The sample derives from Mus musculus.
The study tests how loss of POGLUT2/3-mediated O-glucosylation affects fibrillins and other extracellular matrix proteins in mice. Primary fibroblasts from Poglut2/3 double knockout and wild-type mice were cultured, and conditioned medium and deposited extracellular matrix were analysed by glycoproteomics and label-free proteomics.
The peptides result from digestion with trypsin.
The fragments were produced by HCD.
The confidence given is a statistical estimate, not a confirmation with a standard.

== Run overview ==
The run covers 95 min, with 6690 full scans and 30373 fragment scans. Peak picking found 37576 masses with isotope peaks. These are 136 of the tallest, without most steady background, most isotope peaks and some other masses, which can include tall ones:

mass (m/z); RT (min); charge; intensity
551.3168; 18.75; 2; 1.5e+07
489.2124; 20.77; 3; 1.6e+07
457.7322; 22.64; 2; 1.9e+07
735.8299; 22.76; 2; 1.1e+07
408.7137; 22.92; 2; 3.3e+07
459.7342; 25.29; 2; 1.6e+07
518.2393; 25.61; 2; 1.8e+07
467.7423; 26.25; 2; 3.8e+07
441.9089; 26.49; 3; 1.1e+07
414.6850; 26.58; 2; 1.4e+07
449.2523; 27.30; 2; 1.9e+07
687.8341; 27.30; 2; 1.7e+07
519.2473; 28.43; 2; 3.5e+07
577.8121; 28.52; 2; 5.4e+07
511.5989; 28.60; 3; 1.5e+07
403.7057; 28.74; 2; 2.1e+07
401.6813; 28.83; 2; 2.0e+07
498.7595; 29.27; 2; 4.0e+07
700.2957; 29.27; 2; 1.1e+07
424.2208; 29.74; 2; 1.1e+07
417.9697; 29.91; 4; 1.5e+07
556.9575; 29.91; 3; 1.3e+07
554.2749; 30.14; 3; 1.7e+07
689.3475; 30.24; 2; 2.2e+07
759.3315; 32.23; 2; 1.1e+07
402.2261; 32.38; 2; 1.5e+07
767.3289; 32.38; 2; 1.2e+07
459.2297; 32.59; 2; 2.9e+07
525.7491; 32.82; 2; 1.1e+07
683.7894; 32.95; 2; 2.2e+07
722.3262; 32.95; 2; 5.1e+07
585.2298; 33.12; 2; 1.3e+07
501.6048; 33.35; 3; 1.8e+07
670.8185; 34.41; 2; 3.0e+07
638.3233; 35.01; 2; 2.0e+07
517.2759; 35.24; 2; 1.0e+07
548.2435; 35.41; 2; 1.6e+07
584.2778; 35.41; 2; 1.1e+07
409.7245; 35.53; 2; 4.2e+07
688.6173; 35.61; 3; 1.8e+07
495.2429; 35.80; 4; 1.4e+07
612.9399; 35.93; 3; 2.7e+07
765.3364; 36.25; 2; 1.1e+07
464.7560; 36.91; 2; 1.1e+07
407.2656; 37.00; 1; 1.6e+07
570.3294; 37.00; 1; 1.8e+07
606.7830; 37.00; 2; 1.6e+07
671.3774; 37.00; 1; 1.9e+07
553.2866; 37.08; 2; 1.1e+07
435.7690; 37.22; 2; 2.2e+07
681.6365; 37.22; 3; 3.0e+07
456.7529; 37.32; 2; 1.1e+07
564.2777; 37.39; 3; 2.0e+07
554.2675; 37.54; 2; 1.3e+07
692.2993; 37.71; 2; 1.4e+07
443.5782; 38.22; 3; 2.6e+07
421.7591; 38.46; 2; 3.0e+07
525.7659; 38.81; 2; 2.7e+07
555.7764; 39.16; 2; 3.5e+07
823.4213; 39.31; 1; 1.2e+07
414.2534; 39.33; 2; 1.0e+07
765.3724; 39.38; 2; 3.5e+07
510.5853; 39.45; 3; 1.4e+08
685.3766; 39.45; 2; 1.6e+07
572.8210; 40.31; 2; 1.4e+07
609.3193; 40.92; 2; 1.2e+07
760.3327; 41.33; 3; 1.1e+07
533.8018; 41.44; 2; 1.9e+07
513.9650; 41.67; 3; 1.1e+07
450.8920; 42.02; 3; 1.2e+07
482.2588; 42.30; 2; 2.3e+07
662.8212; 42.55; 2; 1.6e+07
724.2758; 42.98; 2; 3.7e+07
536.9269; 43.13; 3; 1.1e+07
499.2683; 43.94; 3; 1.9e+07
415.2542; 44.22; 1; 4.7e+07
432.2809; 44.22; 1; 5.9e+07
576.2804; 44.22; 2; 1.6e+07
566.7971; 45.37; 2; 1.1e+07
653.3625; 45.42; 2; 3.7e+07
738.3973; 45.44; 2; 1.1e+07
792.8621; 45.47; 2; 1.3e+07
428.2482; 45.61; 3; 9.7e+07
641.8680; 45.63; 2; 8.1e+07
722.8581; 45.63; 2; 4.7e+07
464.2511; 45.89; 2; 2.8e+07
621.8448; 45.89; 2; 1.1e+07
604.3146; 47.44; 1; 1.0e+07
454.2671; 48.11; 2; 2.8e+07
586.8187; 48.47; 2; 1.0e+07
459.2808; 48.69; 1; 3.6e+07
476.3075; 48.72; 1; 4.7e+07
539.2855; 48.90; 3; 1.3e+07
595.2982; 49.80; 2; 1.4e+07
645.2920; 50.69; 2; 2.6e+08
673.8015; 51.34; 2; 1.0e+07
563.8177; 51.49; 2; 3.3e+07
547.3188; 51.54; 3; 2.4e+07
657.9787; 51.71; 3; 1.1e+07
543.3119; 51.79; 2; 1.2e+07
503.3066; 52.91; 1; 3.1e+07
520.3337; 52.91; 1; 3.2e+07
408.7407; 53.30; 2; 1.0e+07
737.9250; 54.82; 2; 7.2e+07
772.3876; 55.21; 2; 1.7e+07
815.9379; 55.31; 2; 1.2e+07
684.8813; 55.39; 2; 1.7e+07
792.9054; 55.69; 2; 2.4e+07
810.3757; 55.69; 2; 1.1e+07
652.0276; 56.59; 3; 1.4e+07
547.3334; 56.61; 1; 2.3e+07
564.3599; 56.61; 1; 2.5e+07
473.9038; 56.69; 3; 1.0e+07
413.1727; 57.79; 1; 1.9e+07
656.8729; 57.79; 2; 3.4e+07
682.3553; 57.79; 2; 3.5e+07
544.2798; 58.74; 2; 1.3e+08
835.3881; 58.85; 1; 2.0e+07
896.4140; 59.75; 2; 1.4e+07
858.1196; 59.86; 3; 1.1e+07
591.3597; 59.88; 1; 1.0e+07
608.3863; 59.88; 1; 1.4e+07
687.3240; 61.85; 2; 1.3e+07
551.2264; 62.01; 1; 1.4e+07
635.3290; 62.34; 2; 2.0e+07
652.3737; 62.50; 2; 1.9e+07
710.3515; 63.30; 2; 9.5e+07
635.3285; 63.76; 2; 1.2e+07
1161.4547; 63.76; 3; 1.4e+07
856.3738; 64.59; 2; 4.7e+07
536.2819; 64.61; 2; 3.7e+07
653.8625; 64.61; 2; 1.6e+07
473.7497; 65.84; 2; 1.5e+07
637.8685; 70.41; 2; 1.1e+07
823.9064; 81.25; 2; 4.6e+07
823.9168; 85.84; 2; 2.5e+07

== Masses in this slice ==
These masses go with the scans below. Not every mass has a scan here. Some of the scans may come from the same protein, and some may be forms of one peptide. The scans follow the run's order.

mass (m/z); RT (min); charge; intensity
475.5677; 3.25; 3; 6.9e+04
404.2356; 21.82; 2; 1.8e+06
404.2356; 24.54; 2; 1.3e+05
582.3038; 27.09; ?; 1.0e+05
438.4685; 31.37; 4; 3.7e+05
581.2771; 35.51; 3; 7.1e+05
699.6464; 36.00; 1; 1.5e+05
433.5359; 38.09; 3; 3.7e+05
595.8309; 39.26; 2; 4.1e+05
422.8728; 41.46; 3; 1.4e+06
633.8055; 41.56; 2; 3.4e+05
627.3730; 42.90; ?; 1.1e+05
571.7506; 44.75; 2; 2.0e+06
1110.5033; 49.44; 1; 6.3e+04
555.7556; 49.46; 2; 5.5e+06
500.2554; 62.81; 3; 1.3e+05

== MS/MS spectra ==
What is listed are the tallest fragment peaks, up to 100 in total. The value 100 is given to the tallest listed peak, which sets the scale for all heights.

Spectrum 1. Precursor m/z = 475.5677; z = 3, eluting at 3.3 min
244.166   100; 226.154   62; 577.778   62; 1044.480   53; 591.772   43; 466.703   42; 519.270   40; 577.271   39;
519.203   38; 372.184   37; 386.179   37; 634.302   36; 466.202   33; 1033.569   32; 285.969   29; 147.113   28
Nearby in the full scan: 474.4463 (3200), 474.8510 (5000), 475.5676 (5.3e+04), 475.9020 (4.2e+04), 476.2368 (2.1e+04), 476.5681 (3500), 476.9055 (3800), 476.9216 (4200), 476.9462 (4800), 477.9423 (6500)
Fragment assignments: 147.11 y1 | 244.17 y2 | 634.30 b5 | 386.18 b6^2 | 466.20 b7^2 | 1044.48 b8
Peptide candidates:
1. YRGQEHC[+57.0215]LHPK (prob. 0.99)

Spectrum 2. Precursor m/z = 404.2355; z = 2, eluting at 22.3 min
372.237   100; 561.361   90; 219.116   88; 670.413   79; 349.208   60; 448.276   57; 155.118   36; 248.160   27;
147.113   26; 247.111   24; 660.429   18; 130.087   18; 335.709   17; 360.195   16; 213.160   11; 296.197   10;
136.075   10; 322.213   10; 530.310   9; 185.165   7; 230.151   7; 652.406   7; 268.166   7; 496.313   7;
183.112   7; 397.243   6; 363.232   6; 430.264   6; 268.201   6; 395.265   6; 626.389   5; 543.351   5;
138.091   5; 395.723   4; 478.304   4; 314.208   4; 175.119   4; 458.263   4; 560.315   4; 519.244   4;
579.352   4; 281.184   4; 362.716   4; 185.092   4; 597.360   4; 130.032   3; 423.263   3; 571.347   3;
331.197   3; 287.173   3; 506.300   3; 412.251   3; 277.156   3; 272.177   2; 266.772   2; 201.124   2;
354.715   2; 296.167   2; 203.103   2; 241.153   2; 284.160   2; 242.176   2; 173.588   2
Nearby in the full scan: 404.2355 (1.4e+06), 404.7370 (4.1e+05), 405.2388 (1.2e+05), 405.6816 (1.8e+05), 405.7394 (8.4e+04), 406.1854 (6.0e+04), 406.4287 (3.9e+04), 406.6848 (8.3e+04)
Fragment assignments: 147.11 y1 | 248.16 y2 | 349.21 y3 | 448.28 y4 | 561.36 y5 | 281.18 y5^2 | 660.43 y6 | 247.11 b2 | 360.20 b3 | 560.32 b5 | 130.09 y1-NH3 | 230.15 y2-H2O | 331.20 y3-H2O | 430.26 y4-H2O | 543.35 y5-H2O | 272.18 y5-H2O^2 | 183.11 b2-CH4SO | 296.20 b3-CH4SO | 395.27 b4-CH4SO | 496.31 b5-CH4SO | 597.36 b6-CH4SO | 219.12 a2 | 372.24 parent-CH4SO^2 | 395.72 parent-NH3^2 | 185.09 TT-H2O internal | 185.17 VI-CO internal | 201.12 VT internal | 203.10 TT internal | 213.16 VI internal | 314.21 IVT internal
Peptide candidates:
1. M[+15.9949]VIVTTK (prob. 0.99)

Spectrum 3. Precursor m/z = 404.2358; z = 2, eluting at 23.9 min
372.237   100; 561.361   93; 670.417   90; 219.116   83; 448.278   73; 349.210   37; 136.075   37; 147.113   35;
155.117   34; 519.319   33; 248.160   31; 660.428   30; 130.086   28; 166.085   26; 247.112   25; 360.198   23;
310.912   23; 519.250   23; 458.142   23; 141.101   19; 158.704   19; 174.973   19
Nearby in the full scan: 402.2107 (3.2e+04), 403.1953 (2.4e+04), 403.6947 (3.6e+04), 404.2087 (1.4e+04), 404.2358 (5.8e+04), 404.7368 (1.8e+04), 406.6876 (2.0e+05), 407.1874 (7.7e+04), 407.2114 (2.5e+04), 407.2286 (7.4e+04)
The same precursor as scan 2, but 2 min later. Shared peaks include that scan's b2, b3, y1, y2, y3, y4, y5 and y6.
Fragment assignments: 147.11 y1 | 248.16 y2 | 349.21 y3 | 448.28 y4 | 561.36 y5 | 660.43 y6 | 247.11 b2 | 360.20 b3 | 130.09 y1-NH3 | 219.12 a2 | 372.24 parent-CH4SO^2
Peptide candidates:
1. M[+15.9949]VIVTTK (prob. 0.99)

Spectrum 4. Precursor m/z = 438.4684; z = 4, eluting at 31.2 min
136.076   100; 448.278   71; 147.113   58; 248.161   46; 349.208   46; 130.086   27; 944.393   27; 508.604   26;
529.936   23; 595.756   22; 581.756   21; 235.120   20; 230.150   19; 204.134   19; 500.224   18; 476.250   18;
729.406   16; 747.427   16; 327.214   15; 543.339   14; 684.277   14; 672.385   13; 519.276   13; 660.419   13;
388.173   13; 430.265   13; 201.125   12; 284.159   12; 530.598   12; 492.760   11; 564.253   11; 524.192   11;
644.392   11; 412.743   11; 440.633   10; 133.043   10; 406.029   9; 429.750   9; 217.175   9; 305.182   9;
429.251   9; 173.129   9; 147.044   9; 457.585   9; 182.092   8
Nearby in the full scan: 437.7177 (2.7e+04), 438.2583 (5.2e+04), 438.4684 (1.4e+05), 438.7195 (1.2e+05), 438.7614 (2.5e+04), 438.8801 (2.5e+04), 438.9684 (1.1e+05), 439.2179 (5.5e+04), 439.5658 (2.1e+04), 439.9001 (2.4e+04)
Against scan 3, the neutral mass is about 943.39 Da heavier. Shared peaks include that scan's y1, y2, y3 and y4.
Fragment assignments: 147.11 y1 | 248.16 y2 | 349.21 y3 | 448.28 y4 | 529.94 y13^3 | 944.39 b7 | 595.76 b9^2 | 130.09 y1-NH3 | 230.15 y2-H2O | 430.27 y4-H2O | 173.13 VT-CO internal | 201.13 VT internal | 235.12 PH internal | 524.19 PHC[+57.0215]E internal | 133.04 C(cam) immonium | 136.08 Y immonium
Peptide candidates:
1. YPHC[+57.0215]EEKM[+15.9949]VIVTTK (prob. 0.99)

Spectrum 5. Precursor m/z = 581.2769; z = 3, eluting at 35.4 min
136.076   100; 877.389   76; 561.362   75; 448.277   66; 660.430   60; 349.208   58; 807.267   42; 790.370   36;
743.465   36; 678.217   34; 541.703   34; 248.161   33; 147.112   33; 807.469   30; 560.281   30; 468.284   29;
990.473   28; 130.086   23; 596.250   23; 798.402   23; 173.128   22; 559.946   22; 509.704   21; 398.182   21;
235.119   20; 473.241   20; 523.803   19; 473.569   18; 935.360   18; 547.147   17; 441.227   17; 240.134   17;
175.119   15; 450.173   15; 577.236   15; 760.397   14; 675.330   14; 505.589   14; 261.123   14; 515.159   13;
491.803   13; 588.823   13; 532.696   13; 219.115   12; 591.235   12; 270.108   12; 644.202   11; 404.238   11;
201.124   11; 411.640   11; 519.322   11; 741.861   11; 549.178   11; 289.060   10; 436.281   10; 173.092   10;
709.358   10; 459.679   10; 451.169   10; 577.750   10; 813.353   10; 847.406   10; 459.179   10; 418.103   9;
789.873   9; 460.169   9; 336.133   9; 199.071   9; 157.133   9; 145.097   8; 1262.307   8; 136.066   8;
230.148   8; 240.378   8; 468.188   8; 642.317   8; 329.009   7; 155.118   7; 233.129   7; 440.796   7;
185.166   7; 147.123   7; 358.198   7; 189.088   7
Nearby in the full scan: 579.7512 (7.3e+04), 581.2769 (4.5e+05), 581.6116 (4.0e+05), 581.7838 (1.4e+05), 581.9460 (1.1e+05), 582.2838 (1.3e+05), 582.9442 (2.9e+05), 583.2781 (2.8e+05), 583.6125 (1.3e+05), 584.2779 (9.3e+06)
Relative to scan 4, the neutral mass is about 9.04 Da lighter. Recurring here: scan 4's y1, y2, y3 and y4. Shifted by that mass, divided by the ion's charge: that scan's b7 to 935.36, b9^2 to 591.24.
Fragment assignments: 147.11 y1 | 248.16 y2 | 349.21 y3 | 448.28 y4 | 561.36 y5 | 660.43 y6 | 807.47 y7 | 404.24 y7^2 | 468.28 y8^2 | 789.87 y13^2 | 261.12 b2 | 398.18 b3 | 549.18 b4 | 678.22 b5 | 807.27 b6 | 935.36 b7 | 468.19 b7^2 | 541.70 b8^2 | 591.24 b9^2 | 130.09 y1-NH3 | 230.15 y2-H2O | 743.47 y7-CH4SO | 523.80 y9-H2O^2 | 588.82 y10-NH3^2 | 459.18 b7-H2O^2 | 532.70 b8-H2O^2 | 233.13 a2 | 559.95 parent-CH4SO^3 | 173.13 VT-CO internal | 201.12 VT internal | 235.12 PH internal | 289.06 HC[+47.9847] internal | 418.10 HC[+47.9847]E internal | 515.16 PHC[+47.9847]E internal | 547.15 HC[+47.9847]EE internal | 644.20 PHC[+47.9847]EE internal | 136.08 Y immonium | 459.68 b7-H2O^2 iso1 | 560.28 parent-CH4SO^3 iso1
Peptide candidates:
1. YPHC[+47.9847]EEKM[+15.9949]VIVTTK (prob. 0.90)

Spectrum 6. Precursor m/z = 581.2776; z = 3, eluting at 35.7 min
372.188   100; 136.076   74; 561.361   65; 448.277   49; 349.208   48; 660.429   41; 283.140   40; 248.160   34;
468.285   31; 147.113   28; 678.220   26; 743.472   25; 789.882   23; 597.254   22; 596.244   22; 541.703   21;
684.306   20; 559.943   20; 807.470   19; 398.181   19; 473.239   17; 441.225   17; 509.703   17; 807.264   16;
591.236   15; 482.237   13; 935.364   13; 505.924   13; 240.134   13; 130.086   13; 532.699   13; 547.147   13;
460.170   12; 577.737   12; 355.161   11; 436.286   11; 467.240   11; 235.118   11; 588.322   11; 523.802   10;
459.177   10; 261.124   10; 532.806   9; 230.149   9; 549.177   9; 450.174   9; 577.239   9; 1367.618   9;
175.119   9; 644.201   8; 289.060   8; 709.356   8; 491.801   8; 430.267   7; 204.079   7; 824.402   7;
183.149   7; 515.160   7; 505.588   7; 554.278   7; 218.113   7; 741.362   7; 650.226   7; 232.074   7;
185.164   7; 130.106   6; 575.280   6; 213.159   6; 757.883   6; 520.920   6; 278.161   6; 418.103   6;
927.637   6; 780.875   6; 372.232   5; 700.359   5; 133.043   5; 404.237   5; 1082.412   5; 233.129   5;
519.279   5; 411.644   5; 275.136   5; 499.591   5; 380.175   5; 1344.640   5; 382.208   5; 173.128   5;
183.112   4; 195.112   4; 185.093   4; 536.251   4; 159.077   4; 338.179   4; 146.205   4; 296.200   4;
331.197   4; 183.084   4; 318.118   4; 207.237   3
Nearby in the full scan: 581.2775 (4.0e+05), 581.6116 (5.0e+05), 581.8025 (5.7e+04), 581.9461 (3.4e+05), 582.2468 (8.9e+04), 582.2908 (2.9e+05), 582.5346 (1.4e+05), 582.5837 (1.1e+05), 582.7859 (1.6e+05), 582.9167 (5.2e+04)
The same precursor as scan 5 and at about the same time. The peaks in common include that scan's y3, y4, y5, y6, y7, y7^2, y8^2 and y13^2.
Fragment assignments: 147.11 y1 | 248.16 y2 | 349.21 y3 | 448.28 y4 | 561.36 y5 | 660.43 y6 | 807.47 y7 | 404.24 y7^2 | 468.29 y8^2 | 532.81 y9^2 | 1344.64 y11 | 741.36 y12^2 | 789.88 y13^2 | 261.12 b2 | 398.18 b3 | 549.18 b4 | 678.22 b5 | 807.26 b6 | 935.36 b7 | 541.70 b8^2 | 591.24 b9^2 | 130.09 y1-NH3 | 230.15 y2-H2O | 331.20 y3-H2O | 430.27 y4-H2O | 743.47 y7-CH4SO | 436.29 y8-CH4SO^2 | 523.80 y9-H2O^2 | 588.32 y10-H2O^2 | 709.36 y12-CH4SO^2 | 757.88 y13-CH4SO^2 | 780.88 y13-H2O^2 | 380.18 b3-H2O | 459.18 b7-H2O^2 | 532.70 b8-H2O^2 | 233.13 a2 | 650.23 a5 | 559.94 parent-CH4SO^3 | 575.28 parent-H2O^3 | 185.16 VI-CO internal | 213.16 VI internal | 235.12 PH internal | 289.06 HC[+47.9847] internal | 418.10 HC[+47.9847]E internal | 515.16 PHC[+47.9847]E internal | 547.15 HC[+47.9847]EE internal | 644.20 PHC[+47.9847]EE internal | 136.08 Y immonium
Peptide candidates:
1. YPHC[+47.9847]EEKM[+15.9949]VIVTTK (prob. 0.90)

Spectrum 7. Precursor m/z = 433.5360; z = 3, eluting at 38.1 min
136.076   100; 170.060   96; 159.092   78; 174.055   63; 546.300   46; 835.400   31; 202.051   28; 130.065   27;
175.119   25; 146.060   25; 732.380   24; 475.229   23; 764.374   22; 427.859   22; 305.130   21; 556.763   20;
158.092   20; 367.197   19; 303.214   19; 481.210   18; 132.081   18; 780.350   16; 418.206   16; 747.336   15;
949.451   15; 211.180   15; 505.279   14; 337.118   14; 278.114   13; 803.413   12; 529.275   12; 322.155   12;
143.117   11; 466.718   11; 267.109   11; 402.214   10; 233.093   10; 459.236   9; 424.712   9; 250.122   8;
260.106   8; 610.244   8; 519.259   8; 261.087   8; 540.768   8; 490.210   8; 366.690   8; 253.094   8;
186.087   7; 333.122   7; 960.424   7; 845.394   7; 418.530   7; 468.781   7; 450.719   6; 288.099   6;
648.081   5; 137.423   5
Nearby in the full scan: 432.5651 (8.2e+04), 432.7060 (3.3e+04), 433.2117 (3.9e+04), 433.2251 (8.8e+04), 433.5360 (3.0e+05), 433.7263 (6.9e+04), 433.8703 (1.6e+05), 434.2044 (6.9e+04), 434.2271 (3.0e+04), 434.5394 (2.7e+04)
Fragment assignments: 175.12 y1 | 303.21 y2 | 546.30 y4 | 764.37 y5 | 835.40 y6 | 418.21 y6^2 | 949.45 y7 | 475.23 y7^2 | 556.76 y8^2 | 158.09 y1-NH3 | 529.28 y4-NH3 | 747.34 y5-NH3 | 466.72 y7-NH3^2 | 322.16 a2 | 427.86 parent-NH3^3 | 186.09 NA internal | 278.11 YN internal | 333.12 W[+31.9898]N internal | 136.08 Y immonium | 159.09 W immonium
Peptide candidates:
1. WYNAW[+31.9898]NEKR (prob. 0.75)
2. other (prob. 0.25)

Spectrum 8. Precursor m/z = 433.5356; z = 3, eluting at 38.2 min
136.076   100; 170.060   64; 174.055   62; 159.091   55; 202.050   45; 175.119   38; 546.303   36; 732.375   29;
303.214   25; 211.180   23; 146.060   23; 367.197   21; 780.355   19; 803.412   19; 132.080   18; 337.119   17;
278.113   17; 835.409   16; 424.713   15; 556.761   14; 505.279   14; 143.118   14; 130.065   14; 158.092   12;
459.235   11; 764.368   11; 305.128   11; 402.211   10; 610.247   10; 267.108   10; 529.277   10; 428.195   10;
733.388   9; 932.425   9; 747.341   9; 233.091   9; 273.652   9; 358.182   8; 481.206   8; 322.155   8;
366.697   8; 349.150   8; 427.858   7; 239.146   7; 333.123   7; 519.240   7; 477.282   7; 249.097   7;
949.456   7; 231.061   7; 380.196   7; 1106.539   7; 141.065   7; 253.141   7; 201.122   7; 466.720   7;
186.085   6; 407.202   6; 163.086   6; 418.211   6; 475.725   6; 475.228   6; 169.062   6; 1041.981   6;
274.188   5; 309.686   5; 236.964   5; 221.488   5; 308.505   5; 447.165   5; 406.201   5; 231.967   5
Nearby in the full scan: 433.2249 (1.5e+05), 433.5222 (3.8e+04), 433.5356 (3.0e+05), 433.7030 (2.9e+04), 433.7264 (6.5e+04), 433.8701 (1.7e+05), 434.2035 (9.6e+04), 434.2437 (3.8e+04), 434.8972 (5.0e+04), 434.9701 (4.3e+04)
Fragment assignments: 175.12 y1 | 303.21 y2 | 546.30 y4 | 273.65 y4^2 | 764.37 y5 | 835.41 y6 | 418.21 y6^2 | 949.46 y7 | 475.23 y7^2 | 556.76 y8^2 | 158.09 y1-NH3 | 529.28 y4-NH3 | 747.34 y5-NH3 | 932.43 y7-NH3 | 466.72 y7-NH3^2 | 447.17 b3-NH3 | 322.16 a2 | 427.86 parent-NH3^3 | 349.15 YNA internal | 136.08 Y immonium | 159.09 W immonium | 428.20 parent-NH3^3 iso1 | 475.73 y7^2 iso1
Peptide candidates:
1. WYNAW[+31.9898]NEKR (prob. 0.90)

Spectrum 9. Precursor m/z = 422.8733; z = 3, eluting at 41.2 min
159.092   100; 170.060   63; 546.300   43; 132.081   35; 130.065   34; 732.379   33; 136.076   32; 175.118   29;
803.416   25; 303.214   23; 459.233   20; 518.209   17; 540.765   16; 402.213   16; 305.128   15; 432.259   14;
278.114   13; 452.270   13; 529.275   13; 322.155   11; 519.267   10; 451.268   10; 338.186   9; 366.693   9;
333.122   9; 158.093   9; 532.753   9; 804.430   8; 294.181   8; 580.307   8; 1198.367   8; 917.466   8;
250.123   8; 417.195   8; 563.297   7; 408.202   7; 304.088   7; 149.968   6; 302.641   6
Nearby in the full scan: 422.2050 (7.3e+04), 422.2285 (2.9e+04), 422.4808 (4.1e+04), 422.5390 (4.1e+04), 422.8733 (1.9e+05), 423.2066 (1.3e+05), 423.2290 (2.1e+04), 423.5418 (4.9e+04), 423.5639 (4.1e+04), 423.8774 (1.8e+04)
Against scan 8, this peptide measures about 31.99 Da lighter. Shared peaks include scan 8's y1, y2 and y4. Moved by the same mass, divided by the ion's charge: scan 8's y5 to 732.38, y6 to 803.42, y6^2 to 402.21, y7 to 917.47, y7^2 to 459.23.
Fragment assignments: 175.12 y1 | 303.21 y2 | 432.26 y3 | 546.30 y4 | 732.38 y5 | 366.69 y5^2 | 803.42 y6 | 402.21 y6^2 | 917.47 y7 | 459.23 y7^2 | 540.77 y8^2 | 158.09 y1-NH3 | 529.28 y4-NH3 | 518.21 b4-NH3 | 322.16 a2 | 417.20 parent-NH3^3 | 278.11 YN internal | 136.08 Y immonium | 159.09 W immonium
Peptide candidates:
1. WYNAWNEKR (prob. 0.99)

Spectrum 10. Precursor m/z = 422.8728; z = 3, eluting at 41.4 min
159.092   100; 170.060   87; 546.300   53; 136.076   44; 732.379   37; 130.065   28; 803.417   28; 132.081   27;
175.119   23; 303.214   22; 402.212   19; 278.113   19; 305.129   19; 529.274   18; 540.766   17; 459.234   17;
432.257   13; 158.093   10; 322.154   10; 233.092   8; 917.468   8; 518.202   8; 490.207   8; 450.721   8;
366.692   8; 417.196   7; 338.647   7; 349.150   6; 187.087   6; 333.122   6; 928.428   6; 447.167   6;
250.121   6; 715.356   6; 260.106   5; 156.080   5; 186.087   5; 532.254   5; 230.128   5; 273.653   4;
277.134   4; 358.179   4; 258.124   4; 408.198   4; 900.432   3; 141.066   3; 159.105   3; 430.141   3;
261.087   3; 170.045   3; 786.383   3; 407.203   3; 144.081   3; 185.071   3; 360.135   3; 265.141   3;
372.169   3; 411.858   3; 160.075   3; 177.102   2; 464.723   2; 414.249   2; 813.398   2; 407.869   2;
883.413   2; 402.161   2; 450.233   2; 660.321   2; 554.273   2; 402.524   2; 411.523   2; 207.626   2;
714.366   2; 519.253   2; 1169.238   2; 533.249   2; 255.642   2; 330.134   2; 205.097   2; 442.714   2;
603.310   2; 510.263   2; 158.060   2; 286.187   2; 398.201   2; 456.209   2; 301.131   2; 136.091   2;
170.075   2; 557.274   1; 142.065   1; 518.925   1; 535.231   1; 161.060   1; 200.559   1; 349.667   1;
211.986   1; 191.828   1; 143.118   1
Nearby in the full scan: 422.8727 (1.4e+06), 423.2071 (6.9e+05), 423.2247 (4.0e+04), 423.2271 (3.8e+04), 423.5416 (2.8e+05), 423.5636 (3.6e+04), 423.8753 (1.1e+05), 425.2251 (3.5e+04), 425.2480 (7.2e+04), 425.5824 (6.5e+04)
Same precursor as scan 9 and at about the same time. Shared peaks include that scan's y4, y5, y5^2, y6, y6^2, y7, y7^2 and y8^2.
Fragment assignments: 175.12 y1 | 303.21 y2 | 432.26 y3 | 546.30 y4 | 273.65 y4^2 | 732.38 y5 | 366.69 y5^2 | 803.42 y6 | 402.21 y6^2 | 917.47 y7 | 459.23 y7^2 | 540.77 y8^2 | 535.23 b4 | 158.09 y1-NH3 | 286.19 y2-NH3 | 414.25 y3-H2O | 207.63 y3-H2O^2 | 529.27 y4-NH3 | 265.14 y4-NH3^2 | 714.37 y5-H2O | 715.36 y5-NH3 | 358.18 y5-NH3^2 | 786.38 y6-NH3 | 900.43 y7-NH3 | 450.23 y7-H2O^2 | 450.72 y7-NH3^2 | 532.25 y8-NH3^2 | 447.17 b3-NH3 | 518.20 b4-NH3 | 322.15 a2 | 417.20 parent-NH3^3 | 186.09 NA internal | 230.13 AW-CO internal | 250.12 YN-CO internal | 258.12 AW internal | 278.11 YN internal | 301.13 WN internal | 349.15 YNA internal | 372.17 NAW internal | 136.08 Y immonium | 159.09 W immonium
Peptide candidates:
1. WYNAWNEKR (prob. 0.99)

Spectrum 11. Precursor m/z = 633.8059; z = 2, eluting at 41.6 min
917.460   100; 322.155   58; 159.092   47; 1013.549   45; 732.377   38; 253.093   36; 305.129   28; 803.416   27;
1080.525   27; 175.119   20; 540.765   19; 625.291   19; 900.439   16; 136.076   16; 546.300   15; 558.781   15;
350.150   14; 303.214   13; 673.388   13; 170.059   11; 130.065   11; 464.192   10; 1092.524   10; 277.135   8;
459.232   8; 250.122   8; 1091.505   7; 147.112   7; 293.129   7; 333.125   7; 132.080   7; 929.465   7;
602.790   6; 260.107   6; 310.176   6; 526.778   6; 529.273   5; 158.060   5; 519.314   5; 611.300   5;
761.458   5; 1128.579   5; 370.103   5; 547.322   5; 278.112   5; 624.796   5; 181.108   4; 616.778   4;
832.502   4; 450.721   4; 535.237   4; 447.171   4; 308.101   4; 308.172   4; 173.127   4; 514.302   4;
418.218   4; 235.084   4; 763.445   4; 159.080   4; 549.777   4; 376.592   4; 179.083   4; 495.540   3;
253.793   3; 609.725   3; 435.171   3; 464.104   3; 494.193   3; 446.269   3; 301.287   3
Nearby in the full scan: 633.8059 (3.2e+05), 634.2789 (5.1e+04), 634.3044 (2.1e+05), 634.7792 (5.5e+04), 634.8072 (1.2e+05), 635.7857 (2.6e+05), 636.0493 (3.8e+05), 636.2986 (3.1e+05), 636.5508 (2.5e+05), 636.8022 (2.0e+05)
Same neutral mass as scan 10, at another charge and at about the same time. Recurring here: that scan's y1, y2, y4, y5, y6, y7, y7^2 and y8^2.
Fragment assignments: 175.12 y1 | 303.21 y2 | 546.30 y4 | 732.38 y5 | 803.42 y6 | 917.46 y7 | 459.23 y7^2 | 1080.53 y8 | 540.77 y8^2 | 350.15 b2 | 464.19 b3 | 529.27 y4-NH3 | 900.44 y7-NH3 | 450.72 y7-NH3^2 | 447.17 b3-NH3 | 322.16 a2 | 624.80 parent-H2O^2 | 625.29 parent-NH3^2 | 278.11 YN internal | 136.08 Y immonium | 159.09 W immonium
Peptide candidates:
1. WYNAWNEKR (prob. 0.99)

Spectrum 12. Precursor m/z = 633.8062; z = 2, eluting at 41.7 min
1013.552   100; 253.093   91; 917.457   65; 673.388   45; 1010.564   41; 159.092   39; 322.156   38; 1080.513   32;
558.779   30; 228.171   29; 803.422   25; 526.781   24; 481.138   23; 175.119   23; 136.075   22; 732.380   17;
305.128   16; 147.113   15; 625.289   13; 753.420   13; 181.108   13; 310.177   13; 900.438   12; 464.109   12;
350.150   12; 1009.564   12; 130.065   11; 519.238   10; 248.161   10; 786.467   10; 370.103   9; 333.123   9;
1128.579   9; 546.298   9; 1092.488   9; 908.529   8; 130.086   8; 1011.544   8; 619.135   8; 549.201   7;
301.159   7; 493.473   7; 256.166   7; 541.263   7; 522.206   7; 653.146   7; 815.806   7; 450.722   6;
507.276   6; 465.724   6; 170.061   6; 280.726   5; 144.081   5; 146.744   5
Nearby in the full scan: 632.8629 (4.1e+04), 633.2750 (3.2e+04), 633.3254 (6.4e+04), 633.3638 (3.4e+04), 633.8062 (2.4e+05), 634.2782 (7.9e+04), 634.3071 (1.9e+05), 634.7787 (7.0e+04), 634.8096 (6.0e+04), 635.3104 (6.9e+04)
Same neutral mass as scan 9, in a different charge state. The peaks in common include that scan's y1, y4, y5, y6 and y7.
Fragment assignments: 175.12 y1 | 546.30 y4 | 732.38 y5 | 803.42 y6 | 917.46 y7 | 1080.51 y8 | 350.15 b2 | 1092.49 b8 | 900.44 y7-NH3 | 450.72 y7-NH3^2 | 322.16 a2 | 625.29 parent-NH3^2 | 136.08 Y immonium | 159.09 W immonium
Peptide candidates:
1. WYNAWNEKR (prob. 0.99)

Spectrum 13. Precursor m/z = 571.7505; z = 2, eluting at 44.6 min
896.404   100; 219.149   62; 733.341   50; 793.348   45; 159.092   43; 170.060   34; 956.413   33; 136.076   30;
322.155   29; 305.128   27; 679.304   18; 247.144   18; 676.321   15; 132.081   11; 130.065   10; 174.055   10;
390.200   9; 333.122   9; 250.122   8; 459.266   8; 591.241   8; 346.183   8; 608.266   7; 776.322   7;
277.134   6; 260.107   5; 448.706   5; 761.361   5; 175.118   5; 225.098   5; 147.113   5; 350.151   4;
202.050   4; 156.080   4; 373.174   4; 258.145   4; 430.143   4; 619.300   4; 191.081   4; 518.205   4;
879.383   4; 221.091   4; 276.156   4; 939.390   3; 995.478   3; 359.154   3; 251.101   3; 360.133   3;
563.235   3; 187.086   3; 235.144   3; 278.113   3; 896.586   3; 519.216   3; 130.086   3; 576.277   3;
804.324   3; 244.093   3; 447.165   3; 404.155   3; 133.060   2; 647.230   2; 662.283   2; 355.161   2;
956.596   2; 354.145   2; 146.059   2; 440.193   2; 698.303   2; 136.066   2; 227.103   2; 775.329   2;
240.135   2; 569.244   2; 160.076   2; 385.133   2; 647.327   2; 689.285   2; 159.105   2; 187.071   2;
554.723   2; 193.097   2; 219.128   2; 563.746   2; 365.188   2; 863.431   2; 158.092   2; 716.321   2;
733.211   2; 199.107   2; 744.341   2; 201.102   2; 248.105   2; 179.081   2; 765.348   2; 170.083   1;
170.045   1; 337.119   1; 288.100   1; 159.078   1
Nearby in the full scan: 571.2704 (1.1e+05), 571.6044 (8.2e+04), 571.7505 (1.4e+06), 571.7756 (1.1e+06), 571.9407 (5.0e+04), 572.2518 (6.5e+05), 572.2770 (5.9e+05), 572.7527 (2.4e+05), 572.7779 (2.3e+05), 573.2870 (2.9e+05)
Against scan 8, the neutral mass is about 156.10 Da lighter. Moved by the same mass: scan 8's y2 to 147.11 (y1 here), y4 to 390.20 (y3 here), y5 to 608.27 (y4 here), y6 to 679.30 (y5 here), y7 to 793.35 (y6 here).
Fragment assignments: 147.11 y1 | 276.16 y2 | 390.20 y3 | 608.27 y4 | 679.30 y5 | 793.35 y6 | 956.41 y7 | 350.15 b2 | 130.09 y1-NH3 | 258.15 y2-H2O | 373.17 y3-NH3 | 591.24 y4-NH3 | 662.28 y5-NH3 | 775.33 y6-H2O | 776.32 y6-NH3 | 939.39 y7-NH3 | 447.17 b3-NH3 | 518.21 b4-NH3 | 322.16 a2 | 563.24 parent-NH3^2 | 404.16 NAW[+31.9898] internal | 136.08 Y immonium | 159.09 W immonium
Peptide candidates:
1. WYNAW[+31.9898]NEK (prob. 0.90)

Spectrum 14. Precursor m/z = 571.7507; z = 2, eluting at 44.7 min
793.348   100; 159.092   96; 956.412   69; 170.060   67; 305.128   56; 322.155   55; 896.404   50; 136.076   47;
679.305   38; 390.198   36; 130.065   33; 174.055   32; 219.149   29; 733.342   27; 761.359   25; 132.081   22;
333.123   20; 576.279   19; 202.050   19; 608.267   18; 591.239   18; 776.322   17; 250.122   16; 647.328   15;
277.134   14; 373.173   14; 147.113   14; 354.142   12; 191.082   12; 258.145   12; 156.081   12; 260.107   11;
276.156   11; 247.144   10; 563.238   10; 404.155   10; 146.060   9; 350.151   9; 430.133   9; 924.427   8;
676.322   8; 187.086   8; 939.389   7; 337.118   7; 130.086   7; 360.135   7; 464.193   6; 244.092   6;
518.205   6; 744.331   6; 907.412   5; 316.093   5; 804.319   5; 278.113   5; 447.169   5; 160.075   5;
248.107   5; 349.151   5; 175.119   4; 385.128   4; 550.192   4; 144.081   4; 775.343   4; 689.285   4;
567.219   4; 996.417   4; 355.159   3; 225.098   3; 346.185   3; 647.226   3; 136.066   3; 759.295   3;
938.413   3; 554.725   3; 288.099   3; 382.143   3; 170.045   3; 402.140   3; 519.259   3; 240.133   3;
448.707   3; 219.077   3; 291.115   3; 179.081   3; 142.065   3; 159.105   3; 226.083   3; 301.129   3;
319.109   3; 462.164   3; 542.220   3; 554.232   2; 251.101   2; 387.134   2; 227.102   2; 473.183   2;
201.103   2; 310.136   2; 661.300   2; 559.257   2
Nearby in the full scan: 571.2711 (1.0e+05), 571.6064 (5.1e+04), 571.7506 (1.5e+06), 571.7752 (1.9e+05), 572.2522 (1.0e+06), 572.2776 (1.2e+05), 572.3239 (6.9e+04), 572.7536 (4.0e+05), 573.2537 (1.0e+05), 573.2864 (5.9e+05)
The same precursor as scan 13 and at about the same time. Shared peaks include scan 13's b2, y1, y2, y3, y4, y5, y6 and y7.
Fragment assignments: 147.11 y1 | 276.16 y2 | 390.20 y3 | 608.27 y4 | 679.31 y5 | 793.35 y6 | 956.41 y7 | 350.15 b2 | 464.19 b3 | 130.09 y1-NH3 | 258.15 y2-H2O | 373.17 y3-NH3 | 591.24 y4-NH3 | 661.30 y5-H2O | 775.34 y6-H2O | 776.32 y6-NH3 | 939.39 y7-NH3 | 447.17 b3-NH3 | 518.21 b4-NH3 | 322.16 a2 | 563.24 parent-NH3^2 | 226.08 NE-H2O internal | 244.09 NE internal | 278.11 YN internal | 349.15 YNA internal | 404.16 NAW[+31.9898] internal | 462.16 W[+31.9898]NE internal | 567.22 YNAW[+31.9898] internal | 136.08 Y immonium | 159.09 W immonium
Peptide candidates:
1. WYNAW[+31.9898]NEK (prob. 0.85)
2. other (prob. 0.15)

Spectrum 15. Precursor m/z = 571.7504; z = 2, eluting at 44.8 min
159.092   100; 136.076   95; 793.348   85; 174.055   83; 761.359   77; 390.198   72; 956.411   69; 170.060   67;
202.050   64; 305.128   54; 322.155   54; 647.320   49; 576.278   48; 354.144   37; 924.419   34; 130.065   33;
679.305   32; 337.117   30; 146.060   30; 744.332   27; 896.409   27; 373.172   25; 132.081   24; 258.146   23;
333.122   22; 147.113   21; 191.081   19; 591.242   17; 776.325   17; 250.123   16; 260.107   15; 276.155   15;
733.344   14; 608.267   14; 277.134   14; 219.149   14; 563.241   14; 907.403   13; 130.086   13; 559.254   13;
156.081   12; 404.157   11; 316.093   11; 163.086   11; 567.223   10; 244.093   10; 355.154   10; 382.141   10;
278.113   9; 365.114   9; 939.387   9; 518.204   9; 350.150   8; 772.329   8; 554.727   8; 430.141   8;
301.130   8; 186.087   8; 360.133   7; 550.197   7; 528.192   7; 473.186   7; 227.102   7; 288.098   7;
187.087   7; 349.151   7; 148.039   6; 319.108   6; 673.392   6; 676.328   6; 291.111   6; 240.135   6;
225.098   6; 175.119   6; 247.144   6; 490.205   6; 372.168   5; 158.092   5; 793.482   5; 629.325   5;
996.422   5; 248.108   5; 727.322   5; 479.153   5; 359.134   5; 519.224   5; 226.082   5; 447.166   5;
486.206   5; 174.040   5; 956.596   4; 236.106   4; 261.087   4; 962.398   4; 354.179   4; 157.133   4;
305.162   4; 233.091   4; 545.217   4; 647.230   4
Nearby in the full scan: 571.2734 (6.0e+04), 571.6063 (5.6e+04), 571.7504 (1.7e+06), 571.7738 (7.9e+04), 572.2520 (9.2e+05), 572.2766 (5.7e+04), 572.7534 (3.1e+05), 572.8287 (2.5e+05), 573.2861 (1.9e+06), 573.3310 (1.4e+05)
The same precursor as scan 13 and at about the same time. Recurring here: scan 13's b2, y1, y2, y3, y4, y5, y6 and y7.
Fragment assignments: 147.11 y1 | 276.16 y2 | 390.20 y3 | 608.27 y4 | 679.31 y5 | 793.35 y6 | 956.41 y7 | 350.15 b2 | 130.09 y1-NH3 | 258.15 y2-H2O | 373.17 y3-NH3 | 591.24 y4-NH3 | 776.33 y6-NH3 | 939.39 y7-NH3 | 447.17 b3-NH3 | 518.20 b4-NH3 | 322.16 a2 | 563.24 parent-NH3^2 | 349.15 YNA internal | 404.16 NAW[+31.9898] internal | 567.22 YNAW[+31.9898] internal | 136.08 Y immonium | 159.09 W immonium
Peptide candidates:
1. WYNAW[+31.9898]NEK (prob. 0.80)
2. other (prob. 0.20)

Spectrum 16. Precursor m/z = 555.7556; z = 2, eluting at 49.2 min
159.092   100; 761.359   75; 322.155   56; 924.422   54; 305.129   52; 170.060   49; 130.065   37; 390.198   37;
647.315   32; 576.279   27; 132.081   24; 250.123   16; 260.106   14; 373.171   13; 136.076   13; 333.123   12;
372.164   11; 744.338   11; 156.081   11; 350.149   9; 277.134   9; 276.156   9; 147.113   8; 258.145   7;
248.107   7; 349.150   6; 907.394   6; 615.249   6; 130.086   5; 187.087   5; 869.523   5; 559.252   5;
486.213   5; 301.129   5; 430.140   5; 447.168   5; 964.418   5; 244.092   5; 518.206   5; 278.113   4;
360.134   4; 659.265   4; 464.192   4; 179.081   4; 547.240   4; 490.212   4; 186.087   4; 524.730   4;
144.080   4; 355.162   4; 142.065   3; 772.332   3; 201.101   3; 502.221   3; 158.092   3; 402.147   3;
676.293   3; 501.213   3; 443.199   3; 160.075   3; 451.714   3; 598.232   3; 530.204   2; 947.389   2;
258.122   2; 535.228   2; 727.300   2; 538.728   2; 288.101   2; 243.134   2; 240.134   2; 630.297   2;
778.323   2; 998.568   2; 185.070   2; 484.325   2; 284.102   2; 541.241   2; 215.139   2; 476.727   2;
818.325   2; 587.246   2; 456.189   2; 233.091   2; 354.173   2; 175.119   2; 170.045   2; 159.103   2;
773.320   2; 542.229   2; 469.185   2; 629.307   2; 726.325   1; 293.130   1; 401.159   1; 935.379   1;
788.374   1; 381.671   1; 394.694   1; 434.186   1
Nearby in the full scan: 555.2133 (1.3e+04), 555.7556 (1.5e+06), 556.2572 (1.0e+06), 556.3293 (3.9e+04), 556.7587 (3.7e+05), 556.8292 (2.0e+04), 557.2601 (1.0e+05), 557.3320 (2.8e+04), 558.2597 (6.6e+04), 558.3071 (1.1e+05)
Compared with scan 13, the neutral mass is about 31.99 Da lighter. Recurring here: scan 13's b2, y1, y2 and y3. Shifted by that mass: scan 13's y4 to 576.28, y5 to 647.32, y6 to 761.36, y7 to 924.42.
Fragment assignments: 147.11 y1 | 276.16 y2 | 390.20 y3 | 576.28 y4 | 647.32 y5 | 761.36 y6 | 924.42 y7 | 350.15 b2 | 464.19 b3 | 535.23 b4 | 130.09 y1-NH3 | 258.15 y2-H2O | 373.17 y3-NH3 | 559.25 y4-NH3 | 629.31 y5-H2O | 744.34 y6-NH3 | 907.39 y7-NH3 | 447.17 b3-NH3 | 518.21 b4-NH3 | 818.33 b6-NH3 | 322.16 a2 | 547.24 parent-NH3^2 | 158.09 NA-CO internal | 186.09 NA internal | 244.09 NE internal | 258.12 AW internal | 278.11 YN internal | 301.13 WN internal | 349.15 YNA internal | 372.16 NAW internal | 486.21 NAWN internal | 501.21 AWNE internal | 136.08 Y immonium | 159.09 W immonium
Peptide candidates:
1. WYNAWNEK (prob. 0.99)

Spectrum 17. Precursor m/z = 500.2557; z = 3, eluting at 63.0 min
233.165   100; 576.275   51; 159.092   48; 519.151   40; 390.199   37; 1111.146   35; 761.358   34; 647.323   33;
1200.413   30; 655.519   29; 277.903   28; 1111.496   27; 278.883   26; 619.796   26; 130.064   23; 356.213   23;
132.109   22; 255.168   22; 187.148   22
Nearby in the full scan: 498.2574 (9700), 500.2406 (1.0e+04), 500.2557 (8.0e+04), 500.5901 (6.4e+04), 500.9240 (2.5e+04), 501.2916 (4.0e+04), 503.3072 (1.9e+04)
Compared with scan 16, the neutral mass is about 388.25 Da heavier. Recurring here: scan 16's y3, y4, y5 and y6.
Fragment assignments: 390.20 y3 | 576.28 y4 | 647.32 y5 | 761.36 y6 | 619.80 y9^2 | 233.17 a2 | 159.09 W immonium
Peptide candidates:
1. FIKWYNAWNEK (prob. 0.99)

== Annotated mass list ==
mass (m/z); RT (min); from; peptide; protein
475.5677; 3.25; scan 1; YRGQEHC[+57.0215]LHPK; Cxcl14
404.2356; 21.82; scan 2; M[+15.9949]VIVTTK; Cxcl14
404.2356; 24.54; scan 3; M[+15.9949]VIVTTK; Cxcl14
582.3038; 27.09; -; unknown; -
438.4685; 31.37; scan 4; YPHC[+57.0215]EEKM[+15.9949]VIVTTK; Cxcl14
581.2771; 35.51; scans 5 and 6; YPHC[+47.9847]EEKM[+15.9949]VIVTTK; Cxcl14
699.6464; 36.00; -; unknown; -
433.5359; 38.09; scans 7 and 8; WYNAW[+31.9898]NEKR; Cxcl14
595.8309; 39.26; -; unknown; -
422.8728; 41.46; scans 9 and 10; WYNAWNEKR; Cxcl14
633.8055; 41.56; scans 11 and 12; WYNAWNEKR; Cxcl14
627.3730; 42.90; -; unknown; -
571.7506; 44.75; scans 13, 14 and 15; WYNAW[+31.9898]NEK; Cxcl14
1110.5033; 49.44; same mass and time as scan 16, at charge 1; WYNAWNEK; Cxcl14
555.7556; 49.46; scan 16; WYNAWNEK; Cxcl14
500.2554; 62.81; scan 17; FIKWYNAWNEK; Cxcl14

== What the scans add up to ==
- Scans 1, 2, 3, 4, 5, 6, 8, 9, 10, 11, 12, 13, 14, 16 and 17: 6 peptides of C-X-C motif chemokine 14 (Cxcl14, Q9WUQ5). These scans cover residues 48-61, 66-76 and 83-94 of its 99 residues. Scans 7 and 15 may belong here too.